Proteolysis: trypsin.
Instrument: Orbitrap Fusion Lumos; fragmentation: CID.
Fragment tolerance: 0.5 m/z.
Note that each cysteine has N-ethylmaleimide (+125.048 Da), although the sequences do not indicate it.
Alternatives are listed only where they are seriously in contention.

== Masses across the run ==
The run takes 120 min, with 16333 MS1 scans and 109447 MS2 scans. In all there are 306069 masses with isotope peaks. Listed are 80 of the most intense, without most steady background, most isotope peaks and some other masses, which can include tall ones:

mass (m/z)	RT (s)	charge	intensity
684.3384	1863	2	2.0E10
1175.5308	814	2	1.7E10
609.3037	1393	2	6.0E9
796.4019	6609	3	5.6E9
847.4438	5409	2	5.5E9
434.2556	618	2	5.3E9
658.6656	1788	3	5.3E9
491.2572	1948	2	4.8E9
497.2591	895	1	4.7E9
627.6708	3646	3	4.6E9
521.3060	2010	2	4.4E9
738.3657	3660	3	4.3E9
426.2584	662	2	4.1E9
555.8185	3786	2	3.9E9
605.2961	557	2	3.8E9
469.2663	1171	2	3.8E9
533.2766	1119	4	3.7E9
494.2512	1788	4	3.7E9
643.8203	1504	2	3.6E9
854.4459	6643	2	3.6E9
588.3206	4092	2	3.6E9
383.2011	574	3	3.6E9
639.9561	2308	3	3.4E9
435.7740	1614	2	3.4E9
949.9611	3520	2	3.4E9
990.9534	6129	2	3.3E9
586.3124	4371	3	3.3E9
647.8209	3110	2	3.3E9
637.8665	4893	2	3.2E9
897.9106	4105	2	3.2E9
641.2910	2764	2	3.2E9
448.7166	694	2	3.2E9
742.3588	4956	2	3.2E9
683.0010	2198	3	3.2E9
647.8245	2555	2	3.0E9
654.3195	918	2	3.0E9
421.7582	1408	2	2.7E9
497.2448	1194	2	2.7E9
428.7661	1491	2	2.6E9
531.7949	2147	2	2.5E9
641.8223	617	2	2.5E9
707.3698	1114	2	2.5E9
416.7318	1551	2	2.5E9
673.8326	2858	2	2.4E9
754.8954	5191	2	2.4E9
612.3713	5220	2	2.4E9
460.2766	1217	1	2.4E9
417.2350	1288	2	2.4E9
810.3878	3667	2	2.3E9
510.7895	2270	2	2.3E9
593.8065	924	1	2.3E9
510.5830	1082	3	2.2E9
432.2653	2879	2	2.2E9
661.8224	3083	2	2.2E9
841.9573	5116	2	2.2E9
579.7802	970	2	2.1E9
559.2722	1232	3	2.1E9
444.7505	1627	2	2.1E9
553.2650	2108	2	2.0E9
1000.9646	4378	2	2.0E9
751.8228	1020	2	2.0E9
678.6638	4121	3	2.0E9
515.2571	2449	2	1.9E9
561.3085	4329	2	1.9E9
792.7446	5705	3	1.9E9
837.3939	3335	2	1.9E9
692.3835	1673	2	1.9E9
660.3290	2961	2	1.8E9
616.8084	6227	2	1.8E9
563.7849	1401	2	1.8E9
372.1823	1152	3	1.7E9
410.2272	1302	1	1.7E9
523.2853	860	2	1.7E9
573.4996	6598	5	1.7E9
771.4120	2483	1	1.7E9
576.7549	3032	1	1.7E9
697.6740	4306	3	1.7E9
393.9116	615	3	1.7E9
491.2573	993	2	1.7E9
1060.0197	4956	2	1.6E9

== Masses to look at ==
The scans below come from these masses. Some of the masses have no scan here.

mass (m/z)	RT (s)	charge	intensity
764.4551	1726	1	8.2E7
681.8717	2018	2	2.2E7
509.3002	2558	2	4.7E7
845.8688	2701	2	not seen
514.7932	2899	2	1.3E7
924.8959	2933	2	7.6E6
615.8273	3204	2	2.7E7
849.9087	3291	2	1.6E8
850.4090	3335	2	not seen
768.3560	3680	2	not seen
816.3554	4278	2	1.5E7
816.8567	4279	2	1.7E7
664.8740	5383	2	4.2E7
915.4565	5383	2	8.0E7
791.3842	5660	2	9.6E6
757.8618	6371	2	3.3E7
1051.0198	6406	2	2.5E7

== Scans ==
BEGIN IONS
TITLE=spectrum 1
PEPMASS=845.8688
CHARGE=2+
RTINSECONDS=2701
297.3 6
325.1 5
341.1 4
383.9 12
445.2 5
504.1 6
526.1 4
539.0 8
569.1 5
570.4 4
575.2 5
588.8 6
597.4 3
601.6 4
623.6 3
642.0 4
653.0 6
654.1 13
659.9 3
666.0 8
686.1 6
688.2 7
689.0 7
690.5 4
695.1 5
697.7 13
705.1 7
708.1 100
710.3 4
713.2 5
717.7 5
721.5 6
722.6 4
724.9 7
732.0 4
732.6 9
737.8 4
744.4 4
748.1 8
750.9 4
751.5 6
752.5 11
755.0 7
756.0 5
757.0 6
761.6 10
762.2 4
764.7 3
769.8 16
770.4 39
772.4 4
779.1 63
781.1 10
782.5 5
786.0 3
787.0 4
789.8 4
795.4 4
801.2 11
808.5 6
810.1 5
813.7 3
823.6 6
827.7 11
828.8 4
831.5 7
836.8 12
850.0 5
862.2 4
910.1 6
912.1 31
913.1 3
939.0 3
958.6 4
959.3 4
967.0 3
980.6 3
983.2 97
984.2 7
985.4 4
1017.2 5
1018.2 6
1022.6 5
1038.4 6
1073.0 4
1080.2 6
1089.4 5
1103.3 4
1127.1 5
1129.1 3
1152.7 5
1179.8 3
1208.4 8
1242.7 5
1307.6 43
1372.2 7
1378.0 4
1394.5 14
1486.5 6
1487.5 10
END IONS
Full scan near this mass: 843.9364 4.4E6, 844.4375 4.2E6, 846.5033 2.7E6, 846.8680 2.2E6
Peak labels: 383.9 -> y3 +SYD | 708.1 -> y6 +PQV | 779.1 -> y7 +A | 910.1 -> y8 +M | 1038.4 -> y9 +Q | 539.0 -> b5 | 653.0 -> b6 +N | 781.1 -> b7 +Q | 912.1 -> b8 +M | 983.2 -> b9 +A | 1080.2 -> b10 +P | 1208.4 -> b11 +Q | 1307.6 -> b12 +V | 654.1 -> b12^2 | 1394.5 -> b13 +S | 697.7 -> b13^2 | 836.8 -> parent-H2O^2 | 913.1 -> b8 isotope | 984.2 -> b9 isotope
Matches:
1. HNGMVNQMAPQVSYD | near certain

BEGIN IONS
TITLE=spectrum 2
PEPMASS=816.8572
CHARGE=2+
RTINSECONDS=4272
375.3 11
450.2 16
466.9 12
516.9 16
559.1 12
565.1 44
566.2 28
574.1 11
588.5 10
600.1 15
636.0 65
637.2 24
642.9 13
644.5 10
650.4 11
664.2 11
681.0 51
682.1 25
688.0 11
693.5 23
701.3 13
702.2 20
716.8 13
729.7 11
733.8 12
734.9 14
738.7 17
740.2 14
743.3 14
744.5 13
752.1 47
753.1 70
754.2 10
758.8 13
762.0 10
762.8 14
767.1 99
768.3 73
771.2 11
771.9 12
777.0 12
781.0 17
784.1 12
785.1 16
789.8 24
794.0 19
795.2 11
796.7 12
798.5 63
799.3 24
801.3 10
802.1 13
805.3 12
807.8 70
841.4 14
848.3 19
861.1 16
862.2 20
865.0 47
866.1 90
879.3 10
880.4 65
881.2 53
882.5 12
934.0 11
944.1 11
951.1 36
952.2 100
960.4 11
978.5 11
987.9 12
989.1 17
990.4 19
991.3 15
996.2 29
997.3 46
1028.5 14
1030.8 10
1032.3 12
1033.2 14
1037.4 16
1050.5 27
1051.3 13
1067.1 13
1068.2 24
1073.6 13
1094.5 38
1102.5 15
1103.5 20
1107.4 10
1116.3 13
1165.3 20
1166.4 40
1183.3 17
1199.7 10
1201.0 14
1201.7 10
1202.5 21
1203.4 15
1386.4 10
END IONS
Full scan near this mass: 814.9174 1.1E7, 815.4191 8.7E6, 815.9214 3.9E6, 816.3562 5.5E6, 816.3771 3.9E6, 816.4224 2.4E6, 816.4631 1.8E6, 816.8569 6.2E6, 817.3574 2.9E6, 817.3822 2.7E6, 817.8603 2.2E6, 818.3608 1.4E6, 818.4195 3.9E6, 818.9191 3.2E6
Peak labels: 565.1 -> y5 | 636.0 -> y6 +A | 767.1 -> y7 +M | 880.4 -> y8 +I | 951.1 -> y9 +A | 1050.5 -> y10 +V | 1165.3 -> y11 +D | 758.8 -> y14^2 +MGY | 466.9 -> b4 | 681.0 -> b6 +DV | 752.1 -> b7 +A | 865.0 -> b8 +I | 996.2 -> b9 +M | 1067.1 -> b10 +A | 682.1 -> b6 isotope
Matches:
1. DMGYDVAIMADSTSR selected as M+1 | near certain

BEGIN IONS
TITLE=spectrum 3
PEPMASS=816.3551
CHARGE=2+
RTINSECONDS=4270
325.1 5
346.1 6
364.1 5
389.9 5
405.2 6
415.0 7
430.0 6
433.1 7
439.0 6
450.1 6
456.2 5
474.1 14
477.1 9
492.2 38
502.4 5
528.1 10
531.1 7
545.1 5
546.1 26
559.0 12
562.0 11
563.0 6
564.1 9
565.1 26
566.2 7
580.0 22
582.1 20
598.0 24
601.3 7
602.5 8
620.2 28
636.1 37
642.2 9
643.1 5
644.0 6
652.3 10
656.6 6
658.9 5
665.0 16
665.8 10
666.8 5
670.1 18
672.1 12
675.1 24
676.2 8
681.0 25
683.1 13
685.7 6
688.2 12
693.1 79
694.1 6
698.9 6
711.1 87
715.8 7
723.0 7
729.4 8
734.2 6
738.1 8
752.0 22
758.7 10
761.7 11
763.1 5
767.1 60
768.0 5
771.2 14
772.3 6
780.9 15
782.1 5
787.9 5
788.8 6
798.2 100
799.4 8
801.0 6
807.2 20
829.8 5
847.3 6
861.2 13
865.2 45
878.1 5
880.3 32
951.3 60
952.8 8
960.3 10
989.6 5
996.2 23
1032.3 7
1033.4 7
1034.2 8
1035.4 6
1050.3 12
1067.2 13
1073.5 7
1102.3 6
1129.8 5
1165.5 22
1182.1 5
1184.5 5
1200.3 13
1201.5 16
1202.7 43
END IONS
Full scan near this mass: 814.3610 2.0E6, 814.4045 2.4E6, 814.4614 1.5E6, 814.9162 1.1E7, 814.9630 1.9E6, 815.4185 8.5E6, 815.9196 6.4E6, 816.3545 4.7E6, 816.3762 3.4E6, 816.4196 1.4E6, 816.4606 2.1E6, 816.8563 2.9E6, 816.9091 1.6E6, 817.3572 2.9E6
Peak labels: 450.1 -> y4 | 565.1 -> y5 +D | 636.1 -> y6 +A | 767.1 -> y7 +M | 880.3 -> y8 +I | 951.3 -> y9 +A | 1050.3 -> y10 +V | 693.1 -> y13^2 +GYD | 758.7 -> y14^2 +M | 582.1 -> b5 | 681.0 -> b6 +V | 752.0 -> b7 +A | 865.2 -> b8 +I | 996.2 -> b9 +M | 1067.2 -> b10 +A | 433.1 -> y4-NH3 | 1032.3 -> y10-H2O | 1033.4 -> y10-NH3 | 734.2 -> b7-H2O | 847.3 -> b8-H2O | 439.0 -> a4 | 807.2 -> parent-H2O^2 | 566.2 -> y5 isotope | 768.0 -> y7 isotope
Matches:
1. DMGYDVAIMADSTSR | near certain

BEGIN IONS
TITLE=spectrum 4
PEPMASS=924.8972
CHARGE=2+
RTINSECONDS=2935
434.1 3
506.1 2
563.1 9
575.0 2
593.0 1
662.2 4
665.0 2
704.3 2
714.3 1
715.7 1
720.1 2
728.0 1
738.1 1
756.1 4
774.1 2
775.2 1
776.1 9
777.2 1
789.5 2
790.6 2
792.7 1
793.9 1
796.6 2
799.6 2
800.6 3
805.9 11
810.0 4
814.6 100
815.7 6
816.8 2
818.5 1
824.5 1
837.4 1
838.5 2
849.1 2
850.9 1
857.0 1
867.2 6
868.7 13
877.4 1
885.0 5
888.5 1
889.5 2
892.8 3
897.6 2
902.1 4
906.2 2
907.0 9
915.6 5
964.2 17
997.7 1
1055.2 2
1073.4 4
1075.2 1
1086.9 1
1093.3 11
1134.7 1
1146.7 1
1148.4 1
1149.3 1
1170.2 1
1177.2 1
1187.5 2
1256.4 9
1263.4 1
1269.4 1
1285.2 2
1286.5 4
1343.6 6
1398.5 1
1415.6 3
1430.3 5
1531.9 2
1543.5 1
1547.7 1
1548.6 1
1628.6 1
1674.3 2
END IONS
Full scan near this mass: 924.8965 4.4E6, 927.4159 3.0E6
Peak labels: 434.1 -> y3 +QMR | 563.1 -> y4 +E | 662.2 -> y5 +V | 776.1 -> y6 +N | 907.0 -> y7 +M | 964.2 -> y8 +G | 1093.3 -> y9 +E | 1256.4 -> y10 +Y | 1343.6 -> y11 +S | 1430.3 -> y12 +S | 814.6 -> y14^2 +PT | 506.1 -> b5 | 756.1 -> b7 +SY | 885.0 -> b8 +E | 1073.4 -> b10 +GM | 1286.5 -> b12 +NV | 1415.6 -> b13 +E | 805.9 -> y14-H2O^2 | 867.2 -> b8-H2O | 1055.2 -> b10-H2O | 915.6 -> parent-H2O^2 | 777.2 -> y6 isotope
Matches:
1. GYPTSSYEGMNVEQMR | near certain

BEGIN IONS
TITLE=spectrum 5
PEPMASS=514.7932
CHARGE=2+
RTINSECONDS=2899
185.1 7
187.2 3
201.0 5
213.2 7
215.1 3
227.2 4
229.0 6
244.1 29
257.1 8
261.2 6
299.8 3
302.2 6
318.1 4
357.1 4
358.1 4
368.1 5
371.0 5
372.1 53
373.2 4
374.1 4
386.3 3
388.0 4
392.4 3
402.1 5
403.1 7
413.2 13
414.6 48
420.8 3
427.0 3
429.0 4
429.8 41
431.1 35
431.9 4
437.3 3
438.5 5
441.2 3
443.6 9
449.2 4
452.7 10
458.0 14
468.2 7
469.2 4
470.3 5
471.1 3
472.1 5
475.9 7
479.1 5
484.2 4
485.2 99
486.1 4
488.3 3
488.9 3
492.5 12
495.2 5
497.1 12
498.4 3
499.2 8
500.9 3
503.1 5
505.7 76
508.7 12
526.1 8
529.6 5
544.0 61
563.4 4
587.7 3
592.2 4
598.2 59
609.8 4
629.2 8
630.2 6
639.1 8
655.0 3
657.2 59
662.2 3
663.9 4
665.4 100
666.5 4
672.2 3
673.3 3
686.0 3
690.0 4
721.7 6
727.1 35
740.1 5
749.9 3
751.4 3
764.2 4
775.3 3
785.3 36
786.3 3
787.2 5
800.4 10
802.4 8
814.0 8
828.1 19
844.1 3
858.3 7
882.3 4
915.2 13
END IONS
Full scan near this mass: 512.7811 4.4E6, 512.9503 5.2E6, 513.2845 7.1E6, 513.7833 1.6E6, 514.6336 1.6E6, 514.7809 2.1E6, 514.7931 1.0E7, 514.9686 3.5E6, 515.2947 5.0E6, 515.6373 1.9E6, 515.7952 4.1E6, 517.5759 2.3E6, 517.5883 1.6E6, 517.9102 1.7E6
Peak labels: 244.1 -> y2 +PQ | 372.1 -> y3 +K | 485.2 -> y4 +I | 598.2 -> y5 +I | 727.1 -> y6 +E | 858.3 -> y7 +M | 429.8 -> y7^2 | 915.2 -> y8 +G | 458.0 -> y8^2 | 431.1 -> b4 | 544.0 -> b5 +I | 657.2 -> b6 +I | 785.3 -> b7 +K | 882.3 -> b8 +P | 413.2 -> b4-H2O | 526.1 -> b5-H2O | 629.2 -> a6 | 505.7 -> parent-H2O^2 | 373.2 -> y3 isotope | 431.9 -> b4 isotope | 486.1 -> y4 isotope | 786.3 -> b7 isotope
Matches:
1. IGMEIIKPQ | near certain

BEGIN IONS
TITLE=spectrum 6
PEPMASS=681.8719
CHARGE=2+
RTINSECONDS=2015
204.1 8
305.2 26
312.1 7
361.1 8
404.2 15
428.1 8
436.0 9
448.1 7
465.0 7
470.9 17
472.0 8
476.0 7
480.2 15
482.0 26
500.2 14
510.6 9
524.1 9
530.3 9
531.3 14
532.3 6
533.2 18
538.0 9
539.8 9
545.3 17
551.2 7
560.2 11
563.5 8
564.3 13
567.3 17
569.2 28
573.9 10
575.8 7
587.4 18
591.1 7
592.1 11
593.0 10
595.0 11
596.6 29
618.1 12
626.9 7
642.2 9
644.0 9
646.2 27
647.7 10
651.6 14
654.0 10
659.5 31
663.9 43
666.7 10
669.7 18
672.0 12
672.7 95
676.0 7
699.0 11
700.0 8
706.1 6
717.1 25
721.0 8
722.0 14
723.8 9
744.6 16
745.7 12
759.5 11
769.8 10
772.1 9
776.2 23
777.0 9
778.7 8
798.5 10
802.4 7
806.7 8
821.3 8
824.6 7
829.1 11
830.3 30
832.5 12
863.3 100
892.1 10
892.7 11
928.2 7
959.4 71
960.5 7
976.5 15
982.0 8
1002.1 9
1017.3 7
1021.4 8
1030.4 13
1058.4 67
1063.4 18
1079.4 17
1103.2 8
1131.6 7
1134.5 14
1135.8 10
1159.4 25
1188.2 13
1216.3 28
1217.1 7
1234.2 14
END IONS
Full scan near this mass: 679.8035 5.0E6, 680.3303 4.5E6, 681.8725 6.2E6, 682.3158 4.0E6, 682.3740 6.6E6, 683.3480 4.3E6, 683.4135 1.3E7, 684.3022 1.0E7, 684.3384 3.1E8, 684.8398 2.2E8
Peak labels: 204.1 -> y2 +GK | 305.2 -> y3 +T | 404.2 -> y4 +V | 533.2 -> y5 +E | 646.2 -> y6 +L | 1021.4 -> y9 +EFV | 470.9 -> b4 | 618.1 -> b5 +F | 717.1 -> b6 +V | 830.3 -> b7 +L | 959.4 -> b8 +E | 1058.4 -> b9 +V | 1159.4 -> b10 +T | 1216.3 -> b11 +G | 802.4 -> a7 | 672.7 -> parent-H2O^2 | 960.5 -> b8 isotope
Matches:
1. ARNEFVLEVTGK | near certain

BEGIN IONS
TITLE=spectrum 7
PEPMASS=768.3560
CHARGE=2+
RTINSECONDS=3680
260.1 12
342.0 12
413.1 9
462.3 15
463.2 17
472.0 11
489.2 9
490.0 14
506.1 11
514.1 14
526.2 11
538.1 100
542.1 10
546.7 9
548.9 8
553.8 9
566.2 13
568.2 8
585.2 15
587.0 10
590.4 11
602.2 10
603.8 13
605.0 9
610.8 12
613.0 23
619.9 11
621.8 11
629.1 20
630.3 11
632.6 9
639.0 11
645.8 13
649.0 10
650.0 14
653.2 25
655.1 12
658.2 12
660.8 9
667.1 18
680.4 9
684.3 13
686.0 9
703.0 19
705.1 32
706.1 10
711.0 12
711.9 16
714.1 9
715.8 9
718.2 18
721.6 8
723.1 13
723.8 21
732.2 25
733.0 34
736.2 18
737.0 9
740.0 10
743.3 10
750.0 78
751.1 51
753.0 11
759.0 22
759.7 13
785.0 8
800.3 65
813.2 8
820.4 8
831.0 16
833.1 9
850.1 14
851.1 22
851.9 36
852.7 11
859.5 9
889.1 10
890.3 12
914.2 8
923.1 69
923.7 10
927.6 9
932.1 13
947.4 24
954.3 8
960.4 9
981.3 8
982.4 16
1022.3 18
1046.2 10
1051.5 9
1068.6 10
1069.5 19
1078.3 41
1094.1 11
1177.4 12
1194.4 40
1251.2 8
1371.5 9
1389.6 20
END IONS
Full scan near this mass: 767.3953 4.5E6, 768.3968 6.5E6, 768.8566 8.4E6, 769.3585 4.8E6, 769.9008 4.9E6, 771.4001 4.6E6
Peak labels: 705.1 -> y6 | 851.9 -> y7 +F | 923.1 -> y8 +A | 1022.3 -> y9 +V | 1194.4 -> y11 +GD | 342.0 -> b2 +LC | 514.1 -> b4 +GD | 613.0 -> b5 +V | 684.3 -> b6 +A | 813.2 -> b7-H2O | 462.3 -> y8^2 or y4 | 759.0 -> parent-H2O^2 | 706.1 -> y6 isotope
Matches:
1. LCGDVAFDQVSEK | near certain

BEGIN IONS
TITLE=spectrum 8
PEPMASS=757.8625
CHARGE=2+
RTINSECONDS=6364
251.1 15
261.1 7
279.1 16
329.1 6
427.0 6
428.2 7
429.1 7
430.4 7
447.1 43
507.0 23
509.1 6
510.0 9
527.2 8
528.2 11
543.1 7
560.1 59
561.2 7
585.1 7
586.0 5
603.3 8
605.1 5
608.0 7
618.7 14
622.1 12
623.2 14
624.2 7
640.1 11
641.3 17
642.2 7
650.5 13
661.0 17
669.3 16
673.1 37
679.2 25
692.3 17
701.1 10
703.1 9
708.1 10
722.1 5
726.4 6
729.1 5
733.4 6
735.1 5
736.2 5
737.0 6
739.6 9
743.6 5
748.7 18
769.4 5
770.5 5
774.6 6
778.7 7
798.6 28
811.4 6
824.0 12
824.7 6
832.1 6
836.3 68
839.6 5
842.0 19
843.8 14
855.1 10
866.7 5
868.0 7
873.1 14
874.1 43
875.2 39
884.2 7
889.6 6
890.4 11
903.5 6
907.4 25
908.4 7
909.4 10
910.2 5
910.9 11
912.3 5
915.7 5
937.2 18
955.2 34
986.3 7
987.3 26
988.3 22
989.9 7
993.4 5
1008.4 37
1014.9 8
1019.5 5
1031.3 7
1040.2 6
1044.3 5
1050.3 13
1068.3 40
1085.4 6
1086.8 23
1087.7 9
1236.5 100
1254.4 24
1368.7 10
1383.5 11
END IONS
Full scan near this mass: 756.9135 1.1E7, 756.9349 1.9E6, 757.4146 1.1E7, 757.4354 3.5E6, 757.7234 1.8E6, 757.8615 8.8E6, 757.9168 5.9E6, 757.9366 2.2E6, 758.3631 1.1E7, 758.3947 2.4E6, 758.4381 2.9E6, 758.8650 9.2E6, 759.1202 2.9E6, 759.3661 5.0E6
Peak labels: 447.1 -> y3 +WNK | 560.1 -> y4 +L | 673.1 -> y5 +I | 836.3 -> y6 +Y | 907.4 -> y7 +A | 1008.4 -> y8 +T | 1236.5 -> y9 +C | 618.7 -> y9^2 | 1383.5 -> y10 +F | 692.3 -> y10^2 | 279.1 -> b2 +MF | 507.0 -> b3 +C | 608.0 -> b4 +T | 679.2 -> b5 +A | 842.0 -> b6 +Y | 955.2 -> b7 +I | 1068.3 -> b8 +L | 1254.4 -> b9 +W | 1368.7 -> b10 +N | 543.1 -> y4-NH3 | 890.4 -> y7-NH3 | 661.0 -> b5-H2O | 937.2 -> b7-H2O | 1050.3 -> b8-H2O | 251.1 -> a2 | 748.7 -> parent-H2O^2 | 561.2 -> y4 isotope | 908.4 -> y7 isotope
Matches:
1. MFCTAYILWNK | near certain

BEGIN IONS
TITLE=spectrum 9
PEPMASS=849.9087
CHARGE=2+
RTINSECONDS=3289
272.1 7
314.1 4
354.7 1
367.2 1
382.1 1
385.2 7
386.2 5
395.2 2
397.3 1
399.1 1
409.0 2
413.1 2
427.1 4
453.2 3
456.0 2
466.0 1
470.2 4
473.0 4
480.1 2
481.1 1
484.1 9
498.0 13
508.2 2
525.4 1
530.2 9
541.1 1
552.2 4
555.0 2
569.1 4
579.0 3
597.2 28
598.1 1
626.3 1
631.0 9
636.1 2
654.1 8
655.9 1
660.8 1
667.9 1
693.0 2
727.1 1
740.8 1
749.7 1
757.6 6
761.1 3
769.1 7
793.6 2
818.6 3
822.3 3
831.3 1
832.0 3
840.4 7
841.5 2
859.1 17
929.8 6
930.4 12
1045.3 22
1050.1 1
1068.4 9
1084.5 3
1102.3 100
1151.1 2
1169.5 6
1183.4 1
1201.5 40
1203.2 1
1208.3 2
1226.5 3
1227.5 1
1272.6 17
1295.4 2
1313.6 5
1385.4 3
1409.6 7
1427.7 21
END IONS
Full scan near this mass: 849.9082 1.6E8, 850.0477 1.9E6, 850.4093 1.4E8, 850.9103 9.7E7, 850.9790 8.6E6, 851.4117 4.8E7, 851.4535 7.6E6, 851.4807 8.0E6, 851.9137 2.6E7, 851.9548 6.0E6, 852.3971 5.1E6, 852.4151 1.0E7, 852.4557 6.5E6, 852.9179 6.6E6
Peak labels: 272.1 -> y2 +PR | 473.0 -> y4 +SN | 530.2 -> y5 +G | 631.0 -> y6 +T | 859.1 -> y7 +C | 930.4 -> y8 +A | 1045.3 -> y9 +D | 1102.3 -> y10 +G | 1201.5 -> y11 +V | 1272.6 -> y12 +A | 1385.4 -> y13 +L | 314.1 -> b3 +IAE | 427.1 -> b4 +L | 498.0 -> b5 +A | 597.2 -> b6 +V | 654.1 -> b7 +G | 840.4 -> b9 +DA | 1068.4 -> b10 +C | 1169.5 -> b11 +T | 1226.5 -> b12 +G | 1313.6 -> b13 +S | 1427.7 -> b14 +N | 456.0 -> y4-NH3 | 1084.5 -> y10-H2O | 822.3 -> b9-H2O | 1409.6 -> b14-H2O | 470.2 -> a5 | 598.1 -> b6 isotope | 841.5 -> b9 isotope | 1227.5 -> b12 isotope
Matches:
1. IAELAVGDACTGSNPR | near certain

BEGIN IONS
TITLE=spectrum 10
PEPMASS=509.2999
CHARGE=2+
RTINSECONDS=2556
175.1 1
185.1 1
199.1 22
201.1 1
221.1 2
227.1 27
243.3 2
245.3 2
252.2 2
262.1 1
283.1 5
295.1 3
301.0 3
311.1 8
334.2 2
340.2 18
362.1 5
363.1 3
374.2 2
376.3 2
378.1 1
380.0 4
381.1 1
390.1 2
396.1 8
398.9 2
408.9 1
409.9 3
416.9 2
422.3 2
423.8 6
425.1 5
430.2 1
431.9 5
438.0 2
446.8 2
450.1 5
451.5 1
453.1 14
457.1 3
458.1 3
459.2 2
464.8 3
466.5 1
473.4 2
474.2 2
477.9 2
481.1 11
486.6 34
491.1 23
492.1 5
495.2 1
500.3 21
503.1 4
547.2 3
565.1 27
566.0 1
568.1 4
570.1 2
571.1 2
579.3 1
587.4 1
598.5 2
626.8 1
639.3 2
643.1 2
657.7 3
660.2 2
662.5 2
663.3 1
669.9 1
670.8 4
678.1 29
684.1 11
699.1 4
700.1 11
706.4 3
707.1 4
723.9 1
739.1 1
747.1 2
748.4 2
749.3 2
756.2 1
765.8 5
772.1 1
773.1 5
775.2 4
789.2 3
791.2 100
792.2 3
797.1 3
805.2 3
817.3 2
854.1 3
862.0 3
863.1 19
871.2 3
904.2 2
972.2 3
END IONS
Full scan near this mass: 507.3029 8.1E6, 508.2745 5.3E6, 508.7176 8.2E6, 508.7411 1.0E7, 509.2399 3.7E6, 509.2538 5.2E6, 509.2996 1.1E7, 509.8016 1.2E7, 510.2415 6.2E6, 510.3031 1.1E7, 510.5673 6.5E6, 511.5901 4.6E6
Peak labels: 450.1 -> y4 | 565.1 -> y5 +D | 678.1 -> y6 +I | 791.2 -> y7 +L | 396.1 -> y7^2 | 227.1 -> b2 +LI | 340.2 -> b3 +L | 453.1 -> b4 +I | 568.1 -> b5 +D | 547.2 -> y5-H2O | 199.1 -> a2 | 500.3 -> parent-H2O^2 | 566.0 -> y5 isotope | 792.2 -> y7 isotope
Matches:
1. LILIDSTSR | near certain

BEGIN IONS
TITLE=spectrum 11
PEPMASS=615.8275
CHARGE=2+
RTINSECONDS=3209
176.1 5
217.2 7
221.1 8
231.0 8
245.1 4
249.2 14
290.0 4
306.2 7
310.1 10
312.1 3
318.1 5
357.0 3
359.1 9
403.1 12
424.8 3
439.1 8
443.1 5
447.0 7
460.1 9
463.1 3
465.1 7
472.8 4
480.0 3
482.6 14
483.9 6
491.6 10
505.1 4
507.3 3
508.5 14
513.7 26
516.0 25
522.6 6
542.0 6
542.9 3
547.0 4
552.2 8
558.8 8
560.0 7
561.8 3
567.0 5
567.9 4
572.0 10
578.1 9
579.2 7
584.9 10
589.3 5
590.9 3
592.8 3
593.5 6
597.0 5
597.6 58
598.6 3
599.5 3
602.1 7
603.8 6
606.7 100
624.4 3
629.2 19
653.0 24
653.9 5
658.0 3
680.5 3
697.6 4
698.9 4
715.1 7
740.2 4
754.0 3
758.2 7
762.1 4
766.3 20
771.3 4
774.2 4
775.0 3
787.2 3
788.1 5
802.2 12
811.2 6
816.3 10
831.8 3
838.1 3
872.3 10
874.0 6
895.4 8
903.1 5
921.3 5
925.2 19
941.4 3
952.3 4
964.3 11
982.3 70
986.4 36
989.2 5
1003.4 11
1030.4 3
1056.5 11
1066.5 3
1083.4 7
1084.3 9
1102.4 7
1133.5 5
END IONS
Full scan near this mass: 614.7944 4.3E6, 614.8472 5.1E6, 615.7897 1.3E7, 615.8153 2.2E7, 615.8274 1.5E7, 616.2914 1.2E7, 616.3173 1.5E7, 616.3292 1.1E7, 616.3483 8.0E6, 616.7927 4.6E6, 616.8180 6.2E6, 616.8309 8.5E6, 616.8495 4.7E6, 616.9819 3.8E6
Peak labels: 290.0 -> y2 +DR | 403.1 -> y3 +L | 516.0 -> y4 +L | 629.2 -> y5 +I | 758.2 -> y6 +E | 872.3 -> y7 +N | 986.4 -> y8 +N | 1133.5 -> y9 +F | 245.1 -> b2 +PF | 359.1 -> b3 +N | 602.1 -> b5 +NE | 715.1 -> b6 +I | 941.4 -> b8 +LL | 1056.5 -> b9 +D | 740.2 -> y6-H2O | 811.2 -> b7-NH3 | 606.7 -> parent-H2O^2
Matches:
1. PFNNEILLDR | near certain

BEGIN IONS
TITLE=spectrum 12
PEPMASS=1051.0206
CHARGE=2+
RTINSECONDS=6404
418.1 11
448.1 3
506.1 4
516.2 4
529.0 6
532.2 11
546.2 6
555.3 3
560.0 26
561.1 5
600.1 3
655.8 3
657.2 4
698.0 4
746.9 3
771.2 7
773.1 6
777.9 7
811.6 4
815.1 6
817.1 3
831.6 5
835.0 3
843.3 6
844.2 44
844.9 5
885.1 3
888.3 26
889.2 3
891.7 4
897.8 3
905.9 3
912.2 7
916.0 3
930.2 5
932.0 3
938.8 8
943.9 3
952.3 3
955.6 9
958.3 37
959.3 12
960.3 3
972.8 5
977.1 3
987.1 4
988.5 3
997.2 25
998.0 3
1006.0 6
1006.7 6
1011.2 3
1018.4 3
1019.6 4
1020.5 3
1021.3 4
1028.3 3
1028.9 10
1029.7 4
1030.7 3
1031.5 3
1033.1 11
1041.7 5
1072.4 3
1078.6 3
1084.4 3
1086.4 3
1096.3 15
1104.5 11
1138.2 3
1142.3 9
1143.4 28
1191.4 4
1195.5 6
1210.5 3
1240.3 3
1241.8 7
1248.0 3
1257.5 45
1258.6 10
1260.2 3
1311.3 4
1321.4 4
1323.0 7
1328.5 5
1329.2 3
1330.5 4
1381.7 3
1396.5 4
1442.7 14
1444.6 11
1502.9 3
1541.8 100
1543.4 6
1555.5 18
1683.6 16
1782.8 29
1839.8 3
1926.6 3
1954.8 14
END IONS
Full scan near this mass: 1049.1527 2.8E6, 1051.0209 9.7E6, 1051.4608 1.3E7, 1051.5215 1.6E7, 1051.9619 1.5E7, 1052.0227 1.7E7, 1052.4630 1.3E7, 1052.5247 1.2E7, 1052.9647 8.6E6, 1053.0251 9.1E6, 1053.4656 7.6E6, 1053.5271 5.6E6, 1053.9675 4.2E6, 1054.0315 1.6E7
Peak labels: 418.1 -> y4 | 546.2 -> y5 +Q | 773.1 -> y7 +NL | 844.2 -> y8 +A | 1072.4 -> y10 +LD | 1143.4 -> y11 +A | 1444.6 -> y13 +WD | 1541.8 -> y14 +P | 888.3 -> y16^2 +PH | 560.0 -> b5 | 657.2 -> b6 +P | 843.3 -> b7 +W | 958.3 -> b8 +D | 1142.3 -> b10 +AL | 1257.5 -> b11 +D | 1328.5 -> b12 +A | 1442.7 -> b13 +N | 1555.5 -> b14 +L | 1683.6 -> b15 +Q | 1782.8 -> b16 +V | 1839.8 -> b17 +G | 1954.8 -> b18 +D | 529.0 -> y5-NH3 | 1011.2 -> b9-H2O | 532.2 -> a5 | 561.1 -> b5 isotope
Matches:
1. [-17.0265]-QLTPHPWDALDANLQVGDK | near certain

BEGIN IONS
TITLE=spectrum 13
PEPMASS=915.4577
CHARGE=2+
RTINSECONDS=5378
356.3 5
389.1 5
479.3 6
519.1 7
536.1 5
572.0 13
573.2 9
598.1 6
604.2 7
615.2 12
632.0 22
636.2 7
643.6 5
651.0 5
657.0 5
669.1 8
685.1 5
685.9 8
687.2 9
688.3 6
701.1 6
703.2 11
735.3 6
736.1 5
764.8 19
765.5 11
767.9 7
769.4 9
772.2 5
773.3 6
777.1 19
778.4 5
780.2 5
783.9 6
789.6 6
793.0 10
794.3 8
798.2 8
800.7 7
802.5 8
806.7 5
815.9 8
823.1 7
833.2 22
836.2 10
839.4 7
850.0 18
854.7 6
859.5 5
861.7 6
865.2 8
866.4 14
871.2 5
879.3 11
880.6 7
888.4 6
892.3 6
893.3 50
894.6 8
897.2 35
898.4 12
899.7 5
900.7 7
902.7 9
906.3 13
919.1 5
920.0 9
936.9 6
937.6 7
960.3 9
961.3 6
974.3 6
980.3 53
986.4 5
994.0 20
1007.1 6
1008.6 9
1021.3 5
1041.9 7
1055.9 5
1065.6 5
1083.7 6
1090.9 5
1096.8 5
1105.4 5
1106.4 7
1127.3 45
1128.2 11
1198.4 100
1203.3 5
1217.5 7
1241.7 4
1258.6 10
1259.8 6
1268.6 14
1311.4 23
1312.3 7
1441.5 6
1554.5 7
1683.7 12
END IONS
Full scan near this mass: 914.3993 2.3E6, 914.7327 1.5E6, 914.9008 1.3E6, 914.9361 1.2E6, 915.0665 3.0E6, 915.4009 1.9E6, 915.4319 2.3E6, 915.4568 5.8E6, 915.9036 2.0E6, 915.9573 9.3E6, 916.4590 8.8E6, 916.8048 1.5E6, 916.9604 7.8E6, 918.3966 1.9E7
Peak labels: 389.1 -> y3 +LEK | 536.1 -> y4 +F | 836.2 -> y7 +AND | 893.3 -> y8 +G | 980.3 -> y9 +S | 1127.3 -> y10 +F | 1198.4 -> y11 +A | 1311.4 -> y12 +I | 777.1 -> y14^2 +NQ | 632.0 -> b5 | 703.2 -> b6 +A | 1065.6 -> b10 | 1441.5 -> b13 +NDF | 1554.5 -> b14 +L | 1683.7 -> b15 +E | 615.2 -> b5-NH3 | 685.1 -> b6-H2O | 833.2 -> b7-NH3 | 604.2 -> a5 | 906.3 -> parent-H2O^2 | 1128.2 -> y10 isotope | 1312.3 -> y12 isotope
Matches:
1. YINQIAFSGANDFLEK | near certain

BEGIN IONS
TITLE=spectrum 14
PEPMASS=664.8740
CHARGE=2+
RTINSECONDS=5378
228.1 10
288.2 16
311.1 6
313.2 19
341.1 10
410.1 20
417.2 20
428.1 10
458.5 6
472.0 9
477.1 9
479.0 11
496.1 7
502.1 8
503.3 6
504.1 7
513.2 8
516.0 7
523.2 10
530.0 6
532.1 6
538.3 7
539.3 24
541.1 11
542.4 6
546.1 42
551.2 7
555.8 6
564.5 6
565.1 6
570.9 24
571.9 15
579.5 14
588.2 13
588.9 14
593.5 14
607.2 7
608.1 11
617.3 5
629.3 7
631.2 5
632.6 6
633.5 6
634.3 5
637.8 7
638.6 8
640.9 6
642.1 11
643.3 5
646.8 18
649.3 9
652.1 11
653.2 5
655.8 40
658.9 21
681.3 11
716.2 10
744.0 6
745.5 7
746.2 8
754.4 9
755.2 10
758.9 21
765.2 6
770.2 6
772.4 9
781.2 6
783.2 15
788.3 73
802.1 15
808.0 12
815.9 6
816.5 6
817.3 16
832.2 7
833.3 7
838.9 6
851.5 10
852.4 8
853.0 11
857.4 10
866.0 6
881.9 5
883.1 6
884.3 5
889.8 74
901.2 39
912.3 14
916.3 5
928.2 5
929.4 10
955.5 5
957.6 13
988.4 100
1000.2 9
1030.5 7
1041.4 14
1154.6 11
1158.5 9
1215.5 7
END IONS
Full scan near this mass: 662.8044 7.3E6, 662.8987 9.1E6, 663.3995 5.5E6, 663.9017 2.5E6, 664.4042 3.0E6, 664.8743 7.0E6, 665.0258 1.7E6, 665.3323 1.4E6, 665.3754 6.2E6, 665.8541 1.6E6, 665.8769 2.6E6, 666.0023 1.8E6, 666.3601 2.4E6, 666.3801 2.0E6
Peak labels: 288.2 -> y2 +LR | 417.2 -> y3 +E | 546.1 -> y4 +E | 788.3 -> y6 +EL | 901.2 -> y7 +L | 988.4 -> y8 +S | 551.2 -> y9^2 +L | 1158.5 -> y10 +G | 1215.5 -> y11 +G | 228.1 -> b3 +IGG | 341.1 -> b4 +L | 428.1 -> b5 +S | 541.1 -> b6 +L | 783.2 -> b8 +EL | 912.3 -> b9 +E | 1041.4 -> b10 +E | 1154.6 -> b11 +L | 770.2 -> y6-H2O | 410.1 -> b5-H2O | 523.2 -> b6-H2O | 652.1 -> b7-H2O | 765.2 -> b8-H2O | 313.2 -> a4 | 655.8 -> parent-H2O^2 | 653.2 -> b7-H2O isotope
Matches:
1. IGGLSLELEELR | near certain

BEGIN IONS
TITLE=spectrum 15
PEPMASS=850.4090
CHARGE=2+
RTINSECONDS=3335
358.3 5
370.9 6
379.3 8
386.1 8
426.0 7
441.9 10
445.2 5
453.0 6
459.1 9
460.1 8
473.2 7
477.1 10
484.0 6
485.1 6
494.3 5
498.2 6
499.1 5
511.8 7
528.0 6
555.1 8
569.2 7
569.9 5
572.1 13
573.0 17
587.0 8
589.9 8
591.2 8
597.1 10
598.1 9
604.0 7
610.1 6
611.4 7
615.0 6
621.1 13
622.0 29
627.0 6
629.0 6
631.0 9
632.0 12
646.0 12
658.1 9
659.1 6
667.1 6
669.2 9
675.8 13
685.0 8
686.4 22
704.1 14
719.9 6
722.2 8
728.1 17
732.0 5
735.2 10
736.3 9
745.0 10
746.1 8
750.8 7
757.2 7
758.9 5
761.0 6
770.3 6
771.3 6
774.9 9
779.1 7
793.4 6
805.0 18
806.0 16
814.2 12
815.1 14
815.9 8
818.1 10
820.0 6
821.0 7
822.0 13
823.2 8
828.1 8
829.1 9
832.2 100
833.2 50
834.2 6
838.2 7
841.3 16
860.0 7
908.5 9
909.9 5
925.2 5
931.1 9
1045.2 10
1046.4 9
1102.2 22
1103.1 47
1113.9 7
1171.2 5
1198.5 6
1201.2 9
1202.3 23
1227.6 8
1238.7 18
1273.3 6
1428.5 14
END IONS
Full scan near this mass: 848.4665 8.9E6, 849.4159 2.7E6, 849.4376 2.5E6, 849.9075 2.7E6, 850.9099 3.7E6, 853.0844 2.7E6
Peak labels: 386.1 -> y3 +NPR | 473.2 -> y4 +S | 1102.2 -> y10 | 498.2 -> b5 | 597.1 -> b6 +V
Matches:
1. IAELAVGDACTGSNPR selected as M+1 | toss-up

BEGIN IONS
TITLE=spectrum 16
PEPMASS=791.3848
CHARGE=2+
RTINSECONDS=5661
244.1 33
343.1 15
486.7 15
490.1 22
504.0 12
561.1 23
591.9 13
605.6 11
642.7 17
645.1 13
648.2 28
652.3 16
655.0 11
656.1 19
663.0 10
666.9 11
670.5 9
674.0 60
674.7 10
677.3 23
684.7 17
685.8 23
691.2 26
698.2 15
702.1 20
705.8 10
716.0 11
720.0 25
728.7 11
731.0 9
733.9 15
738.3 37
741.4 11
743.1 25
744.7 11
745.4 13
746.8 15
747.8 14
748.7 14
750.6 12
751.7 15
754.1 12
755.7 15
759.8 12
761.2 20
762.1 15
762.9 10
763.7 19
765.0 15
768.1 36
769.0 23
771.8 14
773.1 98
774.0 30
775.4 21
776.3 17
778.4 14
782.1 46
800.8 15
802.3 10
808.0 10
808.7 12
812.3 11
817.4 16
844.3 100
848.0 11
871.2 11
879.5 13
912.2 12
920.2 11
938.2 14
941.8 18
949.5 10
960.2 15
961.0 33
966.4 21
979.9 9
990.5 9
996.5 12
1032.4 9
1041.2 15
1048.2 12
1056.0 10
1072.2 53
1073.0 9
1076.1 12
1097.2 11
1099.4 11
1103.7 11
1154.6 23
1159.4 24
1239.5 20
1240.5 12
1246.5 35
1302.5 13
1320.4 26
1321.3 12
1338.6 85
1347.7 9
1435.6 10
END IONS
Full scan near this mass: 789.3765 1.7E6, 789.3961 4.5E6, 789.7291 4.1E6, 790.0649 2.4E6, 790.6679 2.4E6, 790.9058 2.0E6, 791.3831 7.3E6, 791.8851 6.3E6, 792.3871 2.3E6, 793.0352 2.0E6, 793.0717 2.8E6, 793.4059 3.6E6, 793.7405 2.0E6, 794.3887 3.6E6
Peak labels: 244.1 -> y2 +PK | 343.1 -> y3 +V | 490.1 -> y4 +F | 561.1 -> y5 +A | 648.2 -> y6 +S | 844.3 -> y8 +PV | 1072.2 -> y9 +C | 1159.4 -> y10 +S | 1246.5 -> y11 +S | 1347.7 -> y12 +T | 674.0 -> y12^2 | 738.3 -> b6 | 1239.5 -> b11 | 1338.6 -> b12 +V | 1435.6 -> b13 +P | 720.0 -> b6-H2O | 1320.4 -> b12-H2O | 782.1 -> parent-H2O^2 | 1240.5 -> b11 isotope | 1321.3 -> b12-H2O isotope
Matches:
1. SFTSSCPVSAFVPK | near certain

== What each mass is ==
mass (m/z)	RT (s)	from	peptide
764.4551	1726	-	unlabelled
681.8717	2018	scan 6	ARNEFVLEVTGK
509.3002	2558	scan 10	LILIDSTSR
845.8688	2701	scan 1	HNGMVNQMAPQVSYD
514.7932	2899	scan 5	IGMEIIKPQ
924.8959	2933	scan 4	GYPTSSYEGMNVEQMR
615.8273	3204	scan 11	PFNNEILLDR
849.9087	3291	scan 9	IAELAVGDACTGSNPR
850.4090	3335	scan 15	IAELAVGDACTGSNPR selected as M+1 (only a guess)
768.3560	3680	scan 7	LCGDVAFDQVSEK
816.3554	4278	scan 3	DMGYDVAIMADSTSR
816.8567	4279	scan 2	DMGYDVAIMADSTSR selected as M+1
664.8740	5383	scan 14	IGGLSLELEELR
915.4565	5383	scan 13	YINQIAFSGANDFLEK
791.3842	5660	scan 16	SFTSSCPVSAFVPK
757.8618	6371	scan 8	MFCTAYILWNK
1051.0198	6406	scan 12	[-17.0265]-QLTPHPWDALDANLQVGDK